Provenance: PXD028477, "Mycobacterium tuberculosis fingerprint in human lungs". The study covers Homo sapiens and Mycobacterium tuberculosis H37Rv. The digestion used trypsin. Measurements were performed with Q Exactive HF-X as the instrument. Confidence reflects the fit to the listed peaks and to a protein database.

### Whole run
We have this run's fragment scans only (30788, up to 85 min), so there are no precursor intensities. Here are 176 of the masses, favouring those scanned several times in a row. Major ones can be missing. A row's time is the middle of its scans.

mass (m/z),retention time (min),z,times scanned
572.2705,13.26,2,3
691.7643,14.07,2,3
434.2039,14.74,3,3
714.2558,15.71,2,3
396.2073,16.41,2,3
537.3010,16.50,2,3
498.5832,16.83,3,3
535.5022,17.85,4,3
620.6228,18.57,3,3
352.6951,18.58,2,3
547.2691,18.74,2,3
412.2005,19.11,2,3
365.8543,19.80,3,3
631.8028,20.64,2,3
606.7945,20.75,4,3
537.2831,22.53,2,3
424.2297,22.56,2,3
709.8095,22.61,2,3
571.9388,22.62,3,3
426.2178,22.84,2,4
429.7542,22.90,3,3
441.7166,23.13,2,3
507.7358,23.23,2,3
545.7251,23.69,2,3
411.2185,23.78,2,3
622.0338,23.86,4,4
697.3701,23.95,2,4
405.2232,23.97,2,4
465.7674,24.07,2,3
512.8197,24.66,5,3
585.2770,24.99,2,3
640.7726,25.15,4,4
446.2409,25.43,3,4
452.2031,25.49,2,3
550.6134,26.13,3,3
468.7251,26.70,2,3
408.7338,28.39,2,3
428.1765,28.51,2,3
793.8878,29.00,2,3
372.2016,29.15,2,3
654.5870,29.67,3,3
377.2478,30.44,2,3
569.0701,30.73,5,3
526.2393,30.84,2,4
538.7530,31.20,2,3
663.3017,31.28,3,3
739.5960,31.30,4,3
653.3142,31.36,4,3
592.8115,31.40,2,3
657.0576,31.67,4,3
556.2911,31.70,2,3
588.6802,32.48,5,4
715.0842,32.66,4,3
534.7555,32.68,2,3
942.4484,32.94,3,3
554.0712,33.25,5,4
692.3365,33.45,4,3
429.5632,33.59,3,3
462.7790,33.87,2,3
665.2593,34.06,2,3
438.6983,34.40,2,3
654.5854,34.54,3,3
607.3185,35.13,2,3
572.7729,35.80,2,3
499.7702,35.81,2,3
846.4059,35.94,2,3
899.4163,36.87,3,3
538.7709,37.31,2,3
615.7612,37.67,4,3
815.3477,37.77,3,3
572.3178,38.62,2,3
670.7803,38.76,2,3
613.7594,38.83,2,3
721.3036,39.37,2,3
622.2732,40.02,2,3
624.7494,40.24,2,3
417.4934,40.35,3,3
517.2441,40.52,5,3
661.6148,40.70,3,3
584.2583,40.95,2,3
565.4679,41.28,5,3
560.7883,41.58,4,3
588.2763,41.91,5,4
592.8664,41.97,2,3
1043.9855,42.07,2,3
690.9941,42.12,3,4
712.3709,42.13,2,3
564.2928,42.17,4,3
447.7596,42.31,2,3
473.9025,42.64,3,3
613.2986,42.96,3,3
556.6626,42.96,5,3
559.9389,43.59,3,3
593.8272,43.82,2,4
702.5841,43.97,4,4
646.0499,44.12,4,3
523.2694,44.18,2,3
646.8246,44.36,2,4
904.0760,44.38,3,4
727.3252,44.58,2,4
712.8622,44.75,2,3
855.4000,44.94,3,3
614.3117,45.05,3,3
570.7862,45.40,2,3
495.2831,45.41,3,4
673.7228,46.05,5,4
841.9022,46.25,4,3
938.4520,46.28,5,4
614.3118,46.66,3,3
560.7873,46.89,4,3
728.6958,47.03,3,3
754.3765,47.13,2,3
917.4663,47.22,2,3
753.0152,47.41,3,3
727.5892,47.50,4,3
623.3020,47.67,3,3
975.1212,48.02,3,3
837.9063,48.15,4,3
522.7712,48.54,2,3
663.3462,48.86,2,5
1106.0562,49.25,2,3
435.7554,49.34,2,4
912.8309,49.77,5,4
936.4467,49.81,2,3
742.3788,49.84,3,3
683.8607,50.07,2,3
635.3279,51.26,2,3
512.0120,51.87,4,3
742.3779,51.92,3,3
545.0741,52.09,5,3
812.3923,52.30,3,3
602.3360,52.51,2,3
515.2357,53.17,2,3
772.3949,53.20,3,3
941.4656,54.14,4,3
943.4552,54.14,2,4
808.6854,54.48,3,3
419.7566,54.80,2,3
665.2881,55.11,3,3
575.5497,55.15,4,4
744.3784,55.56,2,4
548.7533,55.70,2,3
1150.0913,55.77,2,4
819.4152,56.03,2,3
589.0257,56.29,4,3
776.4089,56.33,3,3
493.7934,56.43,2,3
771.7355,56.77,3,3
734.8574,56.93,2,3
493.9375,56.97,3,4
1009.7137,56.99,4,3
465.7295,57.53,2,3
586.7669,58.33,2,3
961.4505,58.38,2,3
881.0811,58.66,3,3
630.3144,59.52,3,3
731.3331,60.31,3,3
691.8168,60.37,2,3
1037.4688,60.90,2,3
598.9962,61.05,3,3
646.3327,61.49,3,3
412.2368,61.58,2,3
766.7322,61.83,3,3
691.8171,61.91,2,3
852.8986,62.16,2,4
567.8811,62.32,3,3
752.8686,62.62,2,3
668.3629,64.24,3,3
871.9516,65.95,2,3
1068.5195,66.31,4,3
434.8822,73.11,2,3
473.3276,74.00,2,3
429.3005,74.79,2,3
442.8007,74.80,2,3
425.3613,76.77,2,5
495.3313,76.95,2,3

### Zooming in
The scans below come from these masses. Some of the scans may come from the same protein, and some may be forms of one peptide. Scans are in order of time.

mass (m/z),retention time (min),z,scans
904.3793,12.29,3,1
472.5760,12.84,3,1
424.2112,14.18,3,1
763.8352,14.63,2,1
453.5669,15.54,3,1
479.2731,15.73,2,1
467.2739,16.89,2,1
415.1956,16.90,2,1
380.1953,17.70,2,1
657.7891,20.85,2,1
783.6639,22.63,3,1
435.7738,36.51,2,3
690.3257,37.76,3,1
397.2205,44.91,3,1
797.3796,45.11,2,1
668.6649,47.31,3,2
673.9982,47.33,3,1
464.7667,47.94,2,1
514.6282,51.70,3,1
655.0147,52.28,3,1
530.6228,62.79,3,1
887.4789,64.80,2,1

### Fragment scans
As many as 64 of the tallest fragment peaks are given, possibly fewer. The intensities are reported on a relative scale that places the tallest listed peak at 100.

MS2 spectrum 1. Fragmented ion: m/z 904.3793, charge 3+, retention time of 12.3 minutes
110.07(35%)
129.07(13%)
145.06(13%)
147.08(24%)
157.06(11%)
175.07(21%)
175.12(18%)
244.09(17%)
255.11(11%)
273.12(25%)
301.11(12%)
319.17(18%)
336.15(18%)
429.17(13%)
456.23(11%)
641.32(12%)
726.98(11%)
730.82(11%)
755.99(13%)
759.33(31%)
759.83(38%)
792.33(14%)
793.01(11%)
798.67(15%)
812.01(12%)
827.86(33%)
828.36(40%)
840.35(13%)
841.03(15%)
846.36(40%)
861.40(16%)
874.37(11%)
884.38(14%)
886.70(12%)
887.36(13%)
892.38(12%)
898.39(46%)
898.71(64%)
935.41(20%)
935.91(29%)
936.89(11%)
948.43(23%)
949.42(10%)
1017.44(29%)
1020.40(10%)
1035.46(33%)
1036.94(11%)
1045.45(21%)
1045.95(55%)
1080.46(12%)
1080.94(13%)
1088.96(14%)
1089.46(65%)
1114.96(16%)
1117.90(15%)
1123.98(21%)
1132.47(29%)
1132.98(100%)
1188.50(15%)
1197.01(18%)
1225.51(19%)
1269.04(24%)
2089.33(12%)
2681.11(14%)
Ion assignments: Imm-H (110.07); SG internal (145.06); a2 (147.08); b2-18 (157.06); b2 (175.07); y1 (175.12); b3-18 (244.09); SGQ-18 internal (255.11); SGQ internal (273.12); b4-18 (301.11); y3 (319.17); b5-18 (429.17); y4 (456.23); y6 (641.32); y15^2 (730.82); y16^2 (759.33); y16^2 isotope (759.83); y17^2 (827.86); y17^2 isotope (828.36); y8 (861.40); y18^2 (892.38); precursor-18^3 (898.39); precursor-17^3 (898.71); y19^2 (935.91); y9 (948.43); y20^2 (1017.44); y10 (1035.46); y21-18^2 (1036.94); y21^2 (1045.95); y22-18^2 (1080.46); y22-17^2 (1080.94); y22^2 (1089.46); y23-18^2 (1123.98); y23^2 (1132.98); y24-17^2 (1188.50); y24^2 (1197.01); b26^2 (1225.51); y26^2 (1269.04)
Peptide: SSSGQSSGYSQ[Deamidated]HGSGSGHSSGYGQHGSR
Estimated probability: 85%

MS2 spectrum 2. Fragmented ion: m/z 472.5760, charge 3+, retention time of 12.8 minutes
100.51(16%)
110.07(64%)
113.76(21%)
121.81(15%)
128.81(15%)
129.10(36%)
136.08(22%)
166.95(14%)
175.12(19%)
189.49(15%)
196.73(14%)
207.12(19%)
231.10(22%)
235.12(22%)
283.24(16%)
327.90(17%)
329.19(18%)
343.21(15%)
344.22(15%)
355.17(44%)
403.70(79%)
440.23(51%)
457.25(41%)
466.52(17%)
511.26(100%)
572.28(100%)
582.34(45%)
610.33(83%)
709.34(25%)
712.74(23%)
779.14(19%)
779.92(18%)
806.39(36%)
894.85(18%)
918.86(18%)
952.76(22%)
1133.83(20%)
Ion assignments: Imm-H (110.07); y1 (175.12); PH-28 internal (207.12); PH internal (235.12); y3 (329.19); y6^2 (355.17); y7^2 (403.70); b4 (440.23); y4 (457.25); b5 (511.26); y5 (572.28); a6 (582.34); b6 (610.33); y6 (709.34); y7 (806.39)
Peptide: RPADAVPHDQPGR
Estimated probability: 99%

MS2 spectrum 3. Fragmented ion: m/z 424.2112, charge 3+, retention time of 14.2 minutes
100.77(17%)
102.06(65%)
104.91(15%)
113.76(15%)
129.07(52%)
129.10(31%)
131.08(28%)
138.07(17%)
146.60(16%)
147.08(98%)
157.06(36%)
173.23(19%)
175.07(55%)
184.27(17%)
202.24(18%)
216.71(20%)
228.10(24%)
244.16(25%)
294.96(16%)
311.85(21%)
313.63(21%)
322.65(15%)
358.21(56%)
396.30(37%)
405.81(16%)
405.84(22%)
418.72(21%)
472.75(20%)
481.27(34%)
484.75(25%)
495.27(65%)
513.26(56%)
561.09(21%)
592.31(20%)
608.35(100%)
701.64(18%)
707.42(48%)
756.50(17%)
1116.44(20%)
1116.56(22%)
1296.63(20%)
Ion assignments: AG internal (129.07); y1-18 (129.10); a2 (147.08); b2-18 (157.06); b2 (175.07); b3-18 (228.10); y2 (244.16); y4 (358.21); y10-64^2 (481.27); y9^2 (484.75); y5 (495.27); y10^2 (513.26); y6 (608.35); y7 (707.42)
Peptide: SSAGNM[Oxidation]VIHGGPK
Estimated probability: 99%

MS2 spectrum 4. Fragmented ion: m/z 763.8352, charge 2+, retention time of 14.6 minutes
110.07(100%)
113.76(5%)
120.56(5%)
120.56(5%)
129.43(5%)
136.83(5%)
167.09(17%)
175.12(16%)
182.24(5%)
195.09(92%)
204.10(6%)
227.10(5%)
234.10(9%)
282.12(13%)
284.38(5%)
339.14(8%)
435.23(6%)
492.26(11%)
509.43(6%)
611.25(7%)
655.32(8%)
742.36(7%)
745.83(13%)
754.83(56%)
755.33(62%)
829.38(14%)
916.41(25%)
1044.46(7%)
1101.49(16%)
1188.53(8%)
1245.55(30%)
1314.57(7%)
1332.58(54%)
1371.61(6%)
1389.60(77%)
Ion assignments: Imm-H (110.07); a2 (167.09); y1 (175.12); b2 (195.09); b3 (282.12); b4 (339.14); y3 (435.23); y4 (492.26); b7 (611.25); y5 (655.32); y6 (742.36); precursor-18^2 (754.83); precursor-18^2 isotope (755.33); y7 (829.38); y8 (916.41); y10 (1101.49); y11 (1188.53); y12 (1245.55); y13-18 (1314.57); y13 (1332.58); y14 (1389.60)
Peptide: HGSGSGQSSSYGPYR
Estimated probability: 99%

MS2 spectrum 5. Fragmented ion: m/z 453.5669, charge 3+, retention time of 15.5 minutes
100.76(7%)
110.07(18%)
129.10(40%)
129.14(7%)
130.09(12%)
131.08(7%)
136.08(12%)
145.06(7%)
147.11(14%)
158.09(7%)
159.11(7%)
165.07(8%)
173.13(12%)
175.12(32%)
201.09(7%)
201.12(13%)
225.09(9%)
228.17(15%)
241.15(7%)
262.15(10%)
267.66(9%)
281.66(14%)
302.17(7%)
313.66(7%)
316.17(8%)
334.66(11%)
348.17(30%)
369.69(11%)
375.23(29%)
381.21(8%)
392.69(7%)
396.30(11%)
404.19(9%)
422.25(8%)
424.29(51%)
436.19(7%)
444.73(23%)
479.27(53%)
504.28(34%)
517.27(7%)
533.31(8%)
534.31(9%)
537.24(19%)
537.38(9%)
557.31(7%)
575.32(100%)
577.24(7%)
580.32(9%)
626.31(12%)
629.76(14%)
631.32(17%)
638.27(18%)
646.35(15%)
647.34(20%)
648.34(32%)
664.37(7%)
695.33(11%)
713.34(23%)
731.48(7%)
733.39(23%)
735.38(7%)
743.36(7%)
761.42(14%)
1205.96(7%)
Ion assignments: y1-17 (158.09); LS-28 internal (173.13); y1 (175.12); AE internal (201.09); LS internal (201.12); y2 (262.15); b6^2 (313.66); b7-18^2 (348.17); y3 (375.23); b8^2 (392.69); b4 (422.25); b5 (479.27); y4 (504.28); y5-18 (557.31); y5 (575.32); b6 (626.31); y6 (646.35); b7-18 (695.33); b7 (713.34); y7 (733.39)
Peptide: RPPAGM[Oxidation]SAAELSR
Estimated probability: 99%

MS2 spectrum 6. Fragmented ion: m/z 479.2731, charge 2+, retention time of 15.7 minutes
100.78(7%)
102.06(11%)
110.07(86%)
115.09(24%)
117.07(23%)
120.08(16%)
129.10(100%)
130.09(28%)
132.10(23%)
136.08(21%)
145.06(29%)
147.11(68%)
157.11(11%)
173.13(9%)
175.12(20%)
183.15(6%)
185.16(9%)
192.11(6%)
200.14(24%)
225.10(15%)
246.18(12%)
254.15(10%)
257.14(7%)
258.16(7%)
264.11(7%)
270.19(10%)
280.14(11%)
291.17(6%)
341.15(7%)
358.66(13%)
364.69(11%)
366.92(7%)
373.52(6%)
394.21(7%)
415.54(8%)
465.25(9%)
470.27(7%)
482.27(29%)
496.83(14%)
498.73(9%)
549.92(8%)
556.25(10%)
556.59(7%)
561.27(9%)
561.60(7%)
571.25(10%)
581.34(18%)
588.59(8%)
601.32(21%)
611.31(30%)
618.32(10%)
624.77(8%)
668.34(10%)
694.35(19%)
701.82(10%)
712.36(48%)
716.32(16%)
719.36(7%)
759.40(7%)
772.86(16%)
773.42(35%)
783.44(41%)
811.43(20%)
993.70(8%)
Ion assignments: Imm-E (102.06); y1-18 (129.10); y1-17 (130.09); y1 (147.11); y2 (246.18); b2 (270.19); b4-17 (465.25); precursor-18^2 (470.27); b4 (482.27); b5 (611.31); b6-18 (694.35); b6 (712.36); a7 (783.44); b7 (811.43)
Peptide: RLPDETVK
Estimated probability: 99%

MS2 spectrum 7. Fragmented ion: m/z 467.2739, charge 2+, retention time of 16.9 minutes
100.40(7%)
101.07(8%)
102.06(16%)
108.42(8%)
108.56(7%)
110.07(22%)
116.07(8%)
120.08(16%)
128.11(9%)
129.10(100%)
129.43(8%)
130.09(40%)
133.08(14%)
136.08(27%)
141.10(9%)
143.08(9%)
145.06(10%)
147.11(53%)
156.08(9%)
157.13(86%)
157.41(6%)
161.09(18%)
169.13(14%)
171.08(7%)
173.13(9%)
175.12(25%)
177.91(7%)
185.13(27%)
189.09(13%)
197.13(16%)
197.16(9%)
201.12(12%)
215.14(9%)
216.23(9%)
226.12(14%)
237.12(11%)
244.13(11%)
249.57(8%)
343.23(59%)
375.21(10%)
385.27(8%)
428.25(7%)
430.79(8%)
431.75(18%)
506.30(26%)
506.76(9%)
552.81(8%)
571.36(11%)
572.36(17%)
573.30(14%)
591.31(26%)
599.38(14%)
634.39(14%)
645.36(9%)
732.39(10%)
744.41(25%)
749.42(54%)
Ion assignments: y1-18 (129.10); y1-17 (130.09); Imm-Y (136.08); y1 (147.11); a2 (157.13); PV-28 internal (169.13); b2 (185.13); PV internal (197.13); DK internal (244.13); y3 (343.23); y6^2 (375.21); b4 (428.25); y7^2 (431.75); y4 (506.30); b5-18 (573.30); b5 (591.31); y5 (634.39); y6-17 (732.39); y6 (749.42)
Peptide: ALDKYPVK
Estimated probability: 99%

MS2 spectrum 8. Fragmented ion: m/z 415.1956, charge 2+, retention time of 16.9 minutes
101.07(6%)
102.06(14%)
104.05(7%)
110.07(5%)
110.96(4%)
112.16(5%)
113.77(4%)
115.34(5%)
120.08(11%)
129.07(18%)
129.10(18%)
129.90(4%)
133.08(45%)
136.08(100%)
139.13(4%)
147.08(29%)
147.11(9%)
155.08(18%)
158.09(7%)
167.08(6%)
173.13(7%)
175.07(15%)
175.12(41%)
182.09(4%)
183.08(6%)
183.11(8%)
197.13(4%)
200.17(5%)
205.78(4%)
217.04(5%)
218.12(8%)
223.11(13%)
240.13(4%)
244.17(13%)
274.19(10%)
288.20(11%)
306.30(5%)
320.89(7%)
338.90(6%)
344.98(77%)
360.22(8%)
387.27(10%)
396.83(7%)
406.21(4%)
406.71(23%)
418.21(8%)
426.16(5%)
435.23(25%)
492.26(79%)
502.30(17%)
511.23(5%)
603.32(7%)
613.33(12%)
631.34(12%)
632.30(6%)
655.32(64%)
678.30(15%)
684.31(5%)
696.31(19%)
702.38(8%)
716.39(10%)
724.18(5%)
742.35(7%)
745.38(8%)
Relative to scan 4, the neutral mass is about 697.28 Da lighter. The peaks in common include scan 4's y1, y3, y4, y5 and y6.
Ion assignments: Imm-Y (136.08); a2 (147.08); y1-17 (158.09); b2 (175.07); y1 (175.12); y3-17 (418.21); y3 (435.23); y4 (492.26); y5 (655.32); y6 (742.35)
Peptide: SSYGPYR
Estimated probability: 99%

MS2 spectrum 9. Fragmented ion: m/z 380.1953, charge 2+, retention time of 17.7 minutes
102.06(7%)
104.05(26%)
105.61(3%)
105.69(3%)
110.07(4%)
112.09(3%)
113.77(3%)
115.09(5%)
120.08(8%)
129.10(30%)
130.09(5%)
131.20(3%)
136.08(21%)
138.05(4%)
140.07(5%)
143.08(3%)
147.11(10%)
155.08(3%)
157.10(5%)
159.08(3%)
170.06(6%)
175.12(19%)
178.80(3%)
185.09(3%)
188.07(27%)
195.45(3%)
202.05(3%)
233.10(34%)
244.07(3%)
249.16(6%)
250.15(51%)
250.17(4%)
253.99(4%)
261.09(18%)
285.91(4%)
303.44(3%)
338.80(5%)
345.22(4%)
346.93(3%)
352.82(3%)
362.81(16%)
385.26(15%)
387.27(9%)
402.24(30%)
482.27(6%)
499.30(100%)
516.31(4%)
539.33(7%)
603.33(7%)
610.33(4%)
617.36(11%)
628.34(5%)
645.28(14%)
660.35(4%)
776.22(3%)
Ion assignments: Imm-E (102.06); Imm-M (104.05); Imm-R-17 (112.09); PG internal (155.08); y1 (175.12); a2 (233.10); y5^2 (250.15); b2 (261.09); y3 (345.22); y4 (402.24); y5-17 (482.27); y5 (499.30); y6-18 (610.33); y6 (628.34)
Peptide: MEPGGLR
Estimated probability: 99%

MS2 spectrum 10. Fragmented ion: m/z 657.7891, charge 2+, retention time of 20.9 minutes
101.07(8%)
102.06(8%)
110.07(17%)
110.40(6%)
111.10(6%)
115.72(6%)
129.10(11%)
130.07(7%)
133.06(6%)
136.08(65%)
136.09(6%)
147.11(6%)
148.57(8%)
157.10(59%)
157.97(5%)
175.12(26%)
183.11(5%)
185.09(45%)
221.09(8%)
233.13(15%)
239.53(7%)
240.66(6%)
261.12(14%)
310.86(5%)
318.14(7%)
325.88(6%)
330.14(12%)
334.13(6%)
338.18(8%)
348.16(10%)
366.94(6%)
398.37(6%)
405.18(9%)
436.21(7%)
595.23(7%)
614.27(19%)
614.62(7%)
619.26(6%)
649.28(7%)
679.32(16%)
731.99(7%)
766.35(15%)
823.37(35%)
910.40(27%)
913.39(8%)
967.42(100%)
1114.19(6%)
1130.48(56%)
Ion assignments: Imm-Y (136.08); a2 (157.10); y1 (175.12); b2 (185.09); YG internal (221.09); PY-28 internal (233.13); PY internal (261.12); PYG internal (318.14); b3-18 (330.14); b3 (348.16); b4 (405.18); y4 (436.21); y12^2 (614.27); y6 (679.32); y7 (766.35); y8 (823.37); y9 (910.40); y10 (967.42); y11 (1130.48)
Peptide: SPYGSGSGWSSSR
Estimated probability: 99%

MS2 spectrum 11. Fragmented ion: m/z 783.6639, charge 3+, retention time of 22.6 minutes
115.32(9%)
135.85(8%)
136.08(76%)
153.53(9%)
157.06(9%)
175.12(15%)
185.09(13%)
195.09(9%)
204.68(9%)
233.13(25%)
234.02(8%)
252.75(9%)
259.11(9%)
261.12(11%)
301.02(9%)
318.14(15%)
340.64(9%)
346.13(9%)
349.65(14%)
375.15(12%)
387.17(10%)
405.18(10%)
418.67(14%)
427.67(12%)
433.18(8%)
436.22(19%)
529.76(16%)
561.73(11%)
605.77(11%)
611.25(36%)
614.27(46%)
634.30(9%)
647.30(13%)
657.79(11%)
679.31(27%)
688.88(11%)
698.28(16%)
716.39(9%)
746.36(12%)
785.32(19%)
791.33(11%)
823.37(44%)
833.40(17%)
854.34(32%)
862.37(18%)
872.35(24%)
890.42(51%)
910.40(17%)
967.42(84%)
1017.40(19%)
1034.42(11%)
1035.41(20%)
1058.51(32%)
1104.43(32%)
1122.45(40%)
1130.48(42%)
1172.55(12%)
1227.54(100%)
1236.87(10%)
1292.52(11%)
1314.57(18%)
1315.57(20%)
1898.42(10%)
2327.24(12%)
Against scan 10, the neutral mass is about 1034.41 Da heavier. Recurring here: that scan's y1, y4, y6, y8, y9, y10, y11 and y12^2.
Ion assignments: Imm-Y (136.08); y1 (175.12); SP internal (185.09); b2 (195.09); PY-28 internal (233.13); PY internal (261.12); PYG internal (318.14); b8-18^2 (340.64); b8^2 (349.65); SPYG internal (405.18); b10-18^2 (427.67); y4 (436.22); b12^2 (561.73); y12-17^2 (605.77); b7 (611.25); y12^2 (614.27); y13^2 (657.79); y6 (679.31); b8 (698.28); b9 (785.32); y8 (823.37); b10-18 (854.34); b10 (872.35); y9 (910.40); y10 (967.42); b11-18 (1017.40); b11 (1035.41); b12-18 (1104.43); b12 (1122.45); y11 (1130.48); y12 (1227.54); y13 (1314.57); y13 isotope (1315.57)
Peptide: HGSGSGQSSSYSPYGSGSGWSSSR
Estimated probability: 99%

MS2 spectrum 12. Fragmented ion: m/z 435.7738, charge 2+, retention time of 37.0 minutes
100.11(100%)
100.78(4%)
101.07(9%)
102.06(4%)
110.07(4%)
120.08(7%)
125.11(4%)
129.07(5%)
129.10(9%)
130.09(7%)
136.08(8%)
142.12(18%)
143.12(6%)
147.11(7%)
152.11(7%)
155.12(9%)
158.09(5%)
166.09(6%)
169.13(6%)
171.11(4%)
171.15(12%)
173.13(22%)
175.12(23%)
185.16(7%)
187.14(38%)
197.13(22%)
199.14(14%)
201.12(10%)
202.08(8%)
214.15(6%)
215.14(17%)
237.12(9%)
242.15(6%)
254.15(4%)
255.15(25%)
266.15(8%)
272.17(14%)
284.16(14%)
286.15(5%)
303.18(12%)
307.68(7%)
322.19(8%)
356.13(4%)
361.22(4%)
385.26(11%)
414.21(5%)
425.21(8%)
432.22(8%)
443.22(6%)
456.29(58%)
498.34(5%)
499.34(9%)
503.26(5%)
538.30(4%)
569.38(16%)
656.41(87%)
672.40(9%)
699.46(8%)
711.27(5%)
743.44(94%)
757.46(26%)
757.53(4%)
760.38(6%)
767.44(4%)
Ion assignments: y1-17 (158.09); y1 (175.12); a2 (187.14); b2-18 (197.13); b2 (215.14); y2-17 (255.15); y2 (272.17); b3-18 (284.16); y3 (385.26); y4 (456.29); y5 (569.38); y6 (656.41); y7 (757.46)
Peptide: LTSIALPR
Estimated probability: 99%

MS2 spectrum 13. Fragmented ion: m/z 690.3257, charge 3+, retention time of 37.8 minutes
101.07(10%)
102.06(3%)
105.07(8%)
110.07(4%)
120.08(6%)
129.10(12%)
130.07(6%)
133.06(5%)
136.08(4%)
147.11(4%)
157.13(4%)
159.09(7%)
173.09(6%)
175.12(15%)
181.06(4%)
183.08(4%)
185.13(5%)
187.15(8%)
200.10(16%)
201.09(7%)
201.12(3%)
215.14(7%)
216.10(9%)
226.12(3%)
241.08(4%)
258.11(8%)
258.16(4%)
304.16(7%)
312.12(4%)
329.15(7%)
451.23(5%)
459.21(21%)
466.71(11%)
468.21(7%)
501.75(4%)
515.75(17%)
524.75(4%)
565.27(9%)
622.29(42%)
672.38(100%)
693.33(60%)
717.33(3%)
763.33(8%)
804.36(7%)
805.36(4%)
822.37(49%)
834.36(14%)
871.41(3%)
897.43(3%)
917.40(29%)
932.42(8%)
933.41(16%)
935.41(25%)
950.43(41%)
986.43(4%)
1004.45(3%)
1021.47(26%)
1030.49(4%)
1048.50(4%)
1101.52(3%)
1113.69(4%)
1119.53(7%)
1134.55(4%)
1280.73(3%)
Ion assignments: Imm-Q (101.07); Imm-E (102.06); Imm-F (120.08); LA-28 internal (157.13); a2 (173.09); y1 (175.12); b2-18 (183.08); LA internal (185.13); TL-28 internal (187.15); AQ internal (200.10); b2 (201.09); TL internal (215.14); y3^2 (226.12); QE internal (258.11); y2 (304.16); AQE internal (329.15); y3 (451.23); b9-18^2 (459.21); y8-18^2 (466.71); b9^2 (468.21); b10-18^2 (515.75); b10^2 (524.75); y4 (565.27); y5 (622.29); y6 (693.33); b7 (763.33); y7-18 (804.36); y7 (822.37); b8 (834.36); b9-64 (871.41); b9-18 (917.40); y8-18 (932.42); y8-17 (933.41); b9 (935.41); y8 (950.43); y9-17 (1004.45); y9 (1021.47); b10-18 (1030.49); b10 (1048.50); b11-18 (1101.52); b11 (1119.53); y10 (1134.55)
Peptide: AEM[Oxidation]KTDAATLAQEAGNFER
Estimated probability: 99%

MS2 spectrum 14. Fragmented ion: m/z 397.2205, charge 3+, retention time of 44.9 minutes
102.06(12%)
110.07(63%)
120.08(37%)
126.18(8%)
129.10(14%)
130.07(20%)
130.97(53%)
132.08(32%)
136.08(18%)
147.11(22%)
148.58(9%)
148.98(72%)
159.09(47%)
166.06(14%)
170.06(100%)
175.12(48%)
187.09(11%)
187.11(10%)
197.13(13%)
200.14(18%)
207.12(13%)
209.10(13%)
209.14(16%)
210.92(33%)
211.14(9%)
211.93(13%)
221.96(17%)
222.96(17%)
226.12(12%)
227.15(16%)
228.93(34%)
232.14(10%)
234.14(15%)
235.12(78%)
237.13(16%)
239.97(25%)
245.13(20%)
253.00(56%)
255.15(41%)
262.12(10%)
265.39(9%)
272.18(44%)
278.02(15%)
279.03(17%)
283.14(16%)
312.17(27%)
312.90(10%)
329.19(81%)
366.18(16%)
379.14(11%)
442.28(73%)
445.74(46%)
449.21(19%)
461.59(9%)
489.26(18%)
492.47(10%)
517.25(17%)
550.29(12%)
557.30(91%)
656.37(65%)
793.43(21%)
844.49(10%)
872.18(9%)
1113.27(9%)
Ion assignments: Imm-H (110.07); Imm-W (159.09); y1 (175.12); y2 (232.14); a2 (272.18); y3-17 (312.17); y3 (329.19); y4 (442.28); y8^2 (445.74); PHVD internal (449.21); y5 (557.30); y6 (656.37); y7 (793.43)
Peptide: WLPHVDIPGR
Estimated probability: 99%

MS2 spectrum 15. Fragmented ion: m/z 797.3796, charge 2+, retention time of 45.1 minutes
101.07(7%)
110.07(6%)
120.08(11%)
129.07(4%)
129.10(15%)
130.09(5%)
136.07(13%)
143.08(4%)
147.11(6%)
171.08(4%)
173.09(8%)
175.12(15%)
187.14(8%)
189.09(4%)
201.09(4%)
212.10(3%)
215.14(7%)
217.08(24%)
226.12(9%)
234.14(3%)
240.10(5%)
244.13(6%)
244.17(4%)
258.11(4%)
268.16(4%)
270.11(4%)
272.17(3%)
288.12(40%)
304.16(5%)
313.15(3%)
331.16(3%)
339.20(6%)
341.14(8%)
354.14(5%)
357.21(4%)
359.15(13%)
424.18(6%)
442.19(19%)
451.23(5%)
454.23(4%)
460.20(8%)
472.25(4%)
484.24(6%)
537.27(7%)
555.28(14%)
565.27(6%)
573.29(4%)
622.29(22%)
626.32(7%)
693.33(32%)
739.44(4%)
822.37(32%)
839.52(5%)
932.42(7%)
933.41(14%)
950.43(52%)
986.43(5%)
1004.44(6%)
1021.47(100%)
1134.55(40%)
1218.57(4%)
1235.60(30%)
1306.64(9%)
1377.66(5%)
Relative to scan 13, this peptide measures about 475.21 Da lighter. The peaks in common include that scan's y3, y4, y5, y6, y7, y8, y9 and y10. Moved by the same mass: scan 13's b7 to 288.12 (b3 here), b8 to 359.15 (b4 here), b9 to 460.20 (b5 here), b10 to 573.29 (b6 here).
Ion assignments: Imm-Q (101.07); Imm-F (120.08); AG internal (129.07); AA internal (143.08); AT internal (173.09); y1 (175.12); TL-28 internal (187.14); a2 (189.09); EA internal (201.09); TL internal (215.14); b2 (217.08); AAT-18 internal (226.12); QE-18 internal (240.10); AAT internal (244.13); QE internal (258.11); b3-18 (270.11); b3 (288.12); y2 (304.16); a4 (331.16); b4-18 (341.14); AATL internal (357.21); b4 (359.15); b5-18 (442.19); y3 (451.23); b5 (460.20); b6-18 (555.28); y4 (565.27); b6 (573.29); y5 (622.29); b7-18 (626.32); y6 (693.33); y7 (822.37); y8-18 (932.42); y8-17 (933.41); y8 (950.43); y9-17 (1004.44); y9 (1021.47); y10 (1134.55); y11-17 (1218.57); y11 (1235.60); y12 (1306.64)
Peptide: TDAATLAQEAGNFER
Estimated probability: 99%

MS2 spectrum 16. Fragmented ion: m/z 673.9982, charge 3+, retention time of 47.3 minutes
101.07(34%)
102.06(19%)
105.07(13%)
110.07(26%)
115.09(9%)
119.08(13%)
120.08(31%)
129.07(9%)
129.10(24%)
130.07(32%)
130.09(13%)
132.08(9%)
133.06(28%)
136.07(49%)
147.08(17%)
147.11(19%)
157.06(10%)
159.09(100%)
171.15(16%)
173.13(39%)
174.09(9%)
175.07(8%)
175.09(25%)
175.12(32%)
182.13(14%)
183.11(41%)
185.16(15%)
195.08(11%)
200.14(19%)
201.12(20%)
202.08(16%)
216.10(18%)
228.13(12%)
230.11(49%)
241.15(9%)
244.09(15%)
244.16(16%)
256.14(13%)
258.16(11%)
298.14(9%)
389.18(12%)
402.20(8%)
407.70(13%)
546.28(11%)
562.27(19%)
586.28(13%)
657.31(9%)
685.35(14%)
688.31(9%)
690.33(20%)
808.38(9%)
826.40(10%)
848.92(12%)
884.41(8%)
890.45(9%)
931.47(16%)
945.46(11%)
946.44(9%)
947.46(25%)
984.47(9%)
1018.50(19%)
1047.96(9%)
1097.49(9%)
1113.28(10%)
Ion assignments: Imm-Q (101.07); Imm-E (102.06); Imm-W (159.09); y1 (175.12); AGS internal (216.10); b2 (230.11); y4 (562.27); b5 (586.28); b6 (685.35); y5 (690.33); y7 (890.45); y8 (947.46); b9-18 (984.47); y9 (1018.50)
Peptide: TQIDQVESTAGSLQGQW[Oxidation]R
Estimated probability: 70%

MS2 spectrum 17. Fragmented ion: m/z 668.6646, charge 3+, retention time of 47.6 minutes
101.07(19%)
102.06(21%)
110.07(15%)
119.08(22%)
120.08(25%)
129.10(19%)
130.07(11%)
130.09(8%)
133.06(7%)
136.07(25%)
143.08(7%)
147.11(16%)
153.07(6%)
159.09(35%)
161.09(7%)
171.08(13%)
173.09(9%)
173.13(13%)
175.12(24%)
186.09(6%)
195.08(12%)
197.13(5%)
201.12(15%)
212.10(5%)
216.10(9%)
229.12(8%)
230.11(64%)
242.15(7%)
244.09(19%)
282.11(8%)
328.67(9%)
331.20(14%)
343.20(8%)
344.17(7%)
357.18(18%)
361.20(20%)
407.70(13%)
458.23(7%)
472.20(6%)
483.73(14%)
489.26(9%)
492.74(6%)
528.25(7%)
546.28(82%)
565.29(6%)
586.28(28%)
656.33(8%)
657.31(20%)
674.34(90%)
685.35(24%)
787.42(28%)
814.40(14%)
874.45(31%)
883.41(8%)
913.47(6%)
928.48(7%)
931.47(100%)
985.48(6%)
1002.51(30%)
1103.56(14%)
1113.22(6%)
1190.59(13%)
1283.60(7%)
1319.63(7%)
Ion assignments: Imm-Q (101.07); Imm-E (102.06); Imm-W (159.09); TA internal (173.09); SL-28 internal (173.13); y1 (175.12); QG internal (186.09); SL internal (201.12); b2-18 (212.10); AGS internal (216.10); ID internal (229.12); b2 (230.11); QI internal (242.15); DQ internal (244.09); b3 (343.20); y2-17 (344.17); QID internal (357.18); y2 (361.20); b4 (458.23); DQVE internal (472.20); y3 (489.26); y4 (546.28); b5 (586.28); y5-17 (657.31); y5 (674.34); b6 (685.35); y6 (787.42); b7 (814.40); y7 (874.45); b8-18 (883.41); y8-18 (913.47); y8 (931.47); y9-17 (985.48); y9 (1002.51); y10 (1103.56); y11 (1190.59); y12 (1319.63)
Peptide: TQIDQVESTAGSLQGQWR
Estimated probability: 99%

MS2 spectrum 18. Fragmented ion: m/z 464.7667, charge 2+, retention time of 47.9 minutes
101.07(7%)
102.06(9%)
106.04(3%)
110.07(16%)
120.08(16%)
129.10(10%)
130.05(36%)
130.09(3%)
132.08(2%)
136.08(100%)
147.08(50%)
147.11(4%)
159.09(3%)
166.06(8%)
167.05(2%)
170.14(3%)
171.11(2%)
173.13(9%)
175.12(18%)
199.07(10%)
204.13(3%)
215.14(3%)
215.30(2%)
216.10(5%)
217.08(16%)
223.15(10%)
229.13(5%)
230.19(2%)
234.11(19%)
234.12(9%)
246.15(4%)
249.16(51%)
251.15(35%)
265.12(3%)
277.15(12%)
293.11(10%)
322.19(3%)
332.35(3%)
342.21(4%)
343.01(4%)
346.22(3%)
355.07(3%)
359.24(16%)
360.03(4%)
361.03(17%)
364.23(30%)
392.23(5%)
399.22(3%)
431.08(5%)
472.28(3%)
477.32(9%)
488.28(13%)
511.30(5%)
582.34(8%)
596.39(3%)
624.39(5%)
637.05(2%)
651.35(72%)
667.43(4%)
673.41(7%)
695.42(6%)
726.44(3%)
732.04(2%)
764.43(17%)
Ion assignments: Imm-Q (101.07); Imm-H (110.07); Imm-F (120.08); y1-17 (130.05); y1 (147.08); y2-18 (216.10); y2-17 (217.08); a2 (223.15); y2 (234.11); b2 (251.15); b3-18 (346.22); b3 (364.23); y7-18^2 (399.22); b4 (477.32); HILF internal (511.30); a5 (596.39); b5 (624.39); a6 (667.43); b6 (695.42)
Peptide: IHILFASQ
Estimated probability: 99%

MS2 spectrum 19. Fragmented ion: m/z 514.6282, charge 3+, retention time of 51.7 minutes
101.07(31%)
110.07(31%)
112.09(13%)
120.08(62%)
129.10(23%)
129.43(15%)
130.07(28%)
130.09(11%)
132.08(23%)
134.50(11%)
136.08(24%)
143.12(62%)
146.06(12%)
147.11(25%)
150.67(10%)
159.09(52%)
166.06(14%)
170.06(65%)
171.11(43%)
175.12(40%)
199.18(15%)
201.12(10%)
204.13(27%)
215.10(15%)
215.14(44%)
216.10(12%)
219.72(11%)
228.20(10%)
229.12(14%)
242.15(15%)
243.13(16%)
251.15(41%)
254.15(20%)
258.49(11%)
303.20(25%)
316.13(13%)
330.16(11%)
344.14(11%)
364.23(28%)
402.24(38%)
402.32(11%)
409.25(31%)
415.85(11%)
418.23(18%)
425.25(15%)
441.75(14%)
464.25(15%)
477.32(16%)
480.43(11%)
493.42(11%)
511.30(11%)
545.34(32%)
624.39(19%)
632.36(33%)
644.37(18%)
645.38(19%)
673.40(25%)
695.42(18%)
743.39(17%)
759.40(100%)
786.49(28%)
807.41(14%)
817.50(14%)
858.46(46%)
Compared with scan 18, this peptide measures about 613.34 Da heavier. The peaks in common include scan 18's b2, b3, b4, b5 and b6.
Ion assignments: Imm-Q (101.07); Imm-H (110.07); Imm-F (120.08); y1-18 (129.10); y1-17 (130.09); y1 (147.11); y2 (204.13); b2 (251.15); y3 (303.20); TLD internal (330.16); b3 (364.23); y4 (418.23); b4 (477.32); HILF internal (511.30); b5 (624.39); y6 (632.36); b6 (695.42); y7-17 (743.39)
Peptide: IHILFASQTLDVGK
Estimated probability: 99%

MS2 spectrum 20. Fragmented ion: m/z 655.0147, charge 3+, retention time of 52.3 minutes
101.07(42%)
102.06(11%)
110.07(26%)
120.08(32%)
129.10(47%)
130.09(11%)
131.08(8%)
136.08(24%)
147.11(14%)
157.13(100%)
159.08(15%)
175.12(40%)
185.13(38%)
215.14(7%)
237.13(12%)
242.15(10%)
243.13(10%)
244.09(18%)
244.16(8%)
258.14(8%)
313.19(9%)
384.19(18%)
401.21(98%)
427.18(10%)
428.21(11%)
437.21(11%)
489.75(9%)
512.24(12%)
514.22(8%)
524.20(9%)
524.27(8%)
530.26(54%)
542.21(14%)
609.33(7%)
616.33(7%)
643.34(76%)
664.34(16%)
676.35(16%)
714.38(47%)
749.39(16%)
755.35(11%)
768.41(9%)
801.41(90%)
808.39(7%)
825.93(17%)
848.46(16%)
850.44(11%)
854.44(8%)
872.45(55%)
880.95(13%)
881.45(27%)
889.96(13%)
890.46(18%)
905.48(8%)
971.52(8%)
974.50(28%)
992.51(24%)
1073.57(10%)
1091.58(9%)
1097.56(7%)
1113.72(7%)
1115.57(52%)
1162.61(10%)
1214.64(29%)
Ion assignments: Imm-Q (101.07); Imm-E (102.06); Imm-H (110.07); AS-28 internal (131.08); a2 (157.13); AS internal (159.08); y1 (175.12); b2 (185.13); LE-28 internal (215.14); HV internal (237.13); LQ internal (242.15); LE internal (243.13); QD internal (244.09); SVA internal (258.14); b3 (313.19); y3-17 (384.19); y3 (401.21); b4 (428.21); DLAH internal (437.21); y4-18 (512.24); b5-17 (524.27); y4 (530.26); b13-18^2 (616.33); y5 (643.34); y13^2 (676.35); y6 (714.38); b7 (749.39); y15^2 (768.41); y7 (801.41); y16^2 (825.93); b8 (848.46); y8-18 (854.44); y8 (872.45); y17-18^2 (880.95); y17-17^2 (881.45); y17^2 (889.96); y17^2 isotope (890.46); b9 (905.48); y9 (971.52); b10-18 (974.50); b10 (992.51); b11-18 (1073.57); b11 (1091.58); y11-18 (1097.56); y11 (1115.57); b12 (1162.61); y12 (1214.64)
Peptide: ALQDLAHVGSVASALEPER
Estimated probability: 99%

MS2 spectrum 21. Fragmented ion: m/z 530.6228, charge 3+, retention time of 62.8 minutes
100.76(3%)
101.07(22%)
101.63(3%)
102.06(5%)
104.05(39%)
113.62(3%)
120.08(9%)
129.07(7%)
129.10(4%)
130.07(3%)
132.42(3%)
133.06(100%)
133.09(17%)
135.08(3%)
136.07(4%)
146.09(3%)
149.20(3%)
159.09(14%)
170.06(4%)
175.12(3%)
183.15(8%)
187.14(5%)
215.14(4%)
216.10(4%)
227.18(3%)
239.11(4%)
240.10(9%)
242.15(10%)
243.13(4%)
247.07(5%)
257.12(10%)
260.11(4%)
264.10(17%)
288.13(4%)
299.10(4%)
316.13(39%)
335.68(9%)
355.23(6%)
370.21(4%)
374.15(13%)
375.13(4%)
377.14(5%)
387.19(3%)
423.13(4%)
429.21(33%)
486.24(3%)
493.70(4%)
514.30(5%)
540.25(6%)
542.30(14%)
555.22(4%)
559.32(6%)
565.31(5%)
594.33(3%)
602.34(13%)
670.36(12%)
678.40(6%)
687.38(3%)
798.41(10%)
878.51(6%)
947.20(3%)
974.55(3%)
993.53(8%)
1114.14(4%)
Ion assignments: Imm-F (120.08); y1 (175.12); b4 (387.19); y4 (565.31); y10^2 (602.34); y5 (678.40); y7 (878.51); y8 (993.53)
Peptide: GDLTPLDSLIDFKR
Estimated probability: 80%

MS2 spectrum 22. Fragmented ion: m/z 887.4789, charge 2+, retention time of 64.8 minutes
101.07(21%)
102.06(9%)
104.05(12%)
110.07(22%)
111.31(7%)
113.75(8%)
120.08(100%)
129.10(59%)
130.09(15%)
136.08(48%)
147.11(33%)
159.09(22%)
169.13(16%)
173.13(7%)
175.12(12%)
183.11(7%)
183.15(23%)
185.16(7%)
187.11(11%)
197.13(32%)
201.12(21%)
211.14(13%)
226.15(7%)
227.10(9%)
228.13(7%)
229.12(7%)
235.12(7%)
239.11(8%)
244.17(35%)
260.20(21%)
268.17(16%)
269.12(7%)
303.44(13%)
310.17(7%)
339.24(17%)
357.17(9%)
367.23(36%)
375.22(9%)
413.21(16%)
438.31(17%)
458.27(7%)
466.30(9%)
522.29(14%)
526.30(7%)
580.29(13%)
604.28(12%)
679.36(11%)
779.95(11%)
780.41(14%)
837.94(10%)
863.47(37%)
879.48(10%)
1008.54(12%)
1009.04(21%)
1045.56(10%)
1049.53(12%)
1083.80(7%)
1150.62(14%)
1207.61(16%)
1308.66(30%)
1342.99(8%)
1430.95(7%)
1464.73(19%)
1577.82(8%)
Ion assignments: Imm-E (102.06); Imm-M (104.05); Imm-F (120.08); y1-18 (129.10); y1-17 (130.09); y1 (147.11); a2 (169.13); VT-28 internal (173.13); VT-18 internal (183.11); PI-28 internal (183.15); b2 (197.13); VT internal (201.12); PI internal (211.14); EP internal (227.10); DL internal (229.12); y2 (260.20); PIG internal (268.17); a4 (339.24); b4 (367.23); y3 (375.22); a5 (438.31); b5 (466.30); y4 (522.29); PLMFD internal (604.28); y15-18^2 (780.41); y16^2 (837.94); y7 (863.47); b11 (1008.54); y9 (1049.53); y11 (1207.61); y12 (1308.66); y14 (1464.73); y15 (1577.82)
Peptide: VPIGVTGTGEPLMFDLK
Estimated probability: 99%

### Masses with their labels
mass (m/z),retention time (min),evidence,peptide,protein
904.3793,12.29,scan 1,SSSGQSSGYSQ[Deamidated]HGSGSGHSSGYGQHGSR,HRNR
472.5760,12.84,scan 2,RPADAVPHDQPGR,eccC3
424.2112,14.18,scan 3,SSAGNM[Oxidation]VIHGGPK,eccC3
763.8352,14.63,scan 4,HGSGSGQSSSYGPYR,HRNR
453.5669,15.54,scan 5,RPPAGM[Oxidation]SAAELSR,eccC3
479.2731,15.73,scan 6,RLPDETVK,hsaA
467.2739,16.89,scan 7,ALDKYPVK,Methyltransferase (I6YGE4)
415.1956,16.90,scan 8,SSYGPYR,HRNR
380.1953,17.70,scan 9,MEPGGLR,NCCRP1
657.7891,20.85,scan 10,SPYGSGSGWSSSR,HRNR
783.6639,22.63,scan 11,HGSGSGQSSSYSPYGSGSGWSSSR,HRNR
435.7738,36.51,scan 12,LTSIALPR,rplE
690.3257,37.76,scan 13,AEM[Oxidation]KTDAATLAQEAGNFER,esxB
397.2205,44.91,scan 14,WLPHVDIPGR,eccC3
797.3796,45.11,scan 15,TDAATLAQEAGNFER,esxB
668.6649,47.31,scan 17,TQIDQVESTAGSLQGQWR,esxB
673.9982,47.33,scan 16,TQIDQVESTAGSLQGQW[Oxidation]R (uncertain),"esxB, if the peptide is right"
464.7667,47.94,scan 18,IHILFASQ,eccC3
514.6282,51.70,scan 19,IHILFASQTLDVGK,eccC3
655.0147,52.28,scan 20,ALQDLAHVGSVASALEPER,eccC3
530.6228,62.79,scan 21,GDLTPLDSLIDFKR (uncertain),"GSDMA, if the peptide is right"
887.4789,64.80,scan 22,VPIGVTGTGEPLMFDLK,eccC3

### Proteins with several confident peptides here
- Scans 1, 4, 8, 10 and 11: 5 peptides of Hornerin (HRNR, Q86YZ3, Homo sapiens). These scans cover residues 236-263, 1014-1028 and 1484-1507 of its 2850 residues.
- Scans 2, 3, 5, 14, 18, 19, 20 and 22: 8 peptides of ESX-3 secretion system protein EccC3 (eccC3, P9WNA9, Mycobacterium tuberculosis). These scans cover residues 263-272, 448-464, 626-639, 820-832, 869-887, 1009-1021 and 1177-1189 of its 1330 residues.
- Scans 13, 15 and 17: 3 peptides of ESAT-6-like protein EsxB (esxB, P9WNK5, Mycobacterium tuberculosis). These scans cover residues 2-20 and 27-44 of its 100 residues. Scan 16 may belong here too.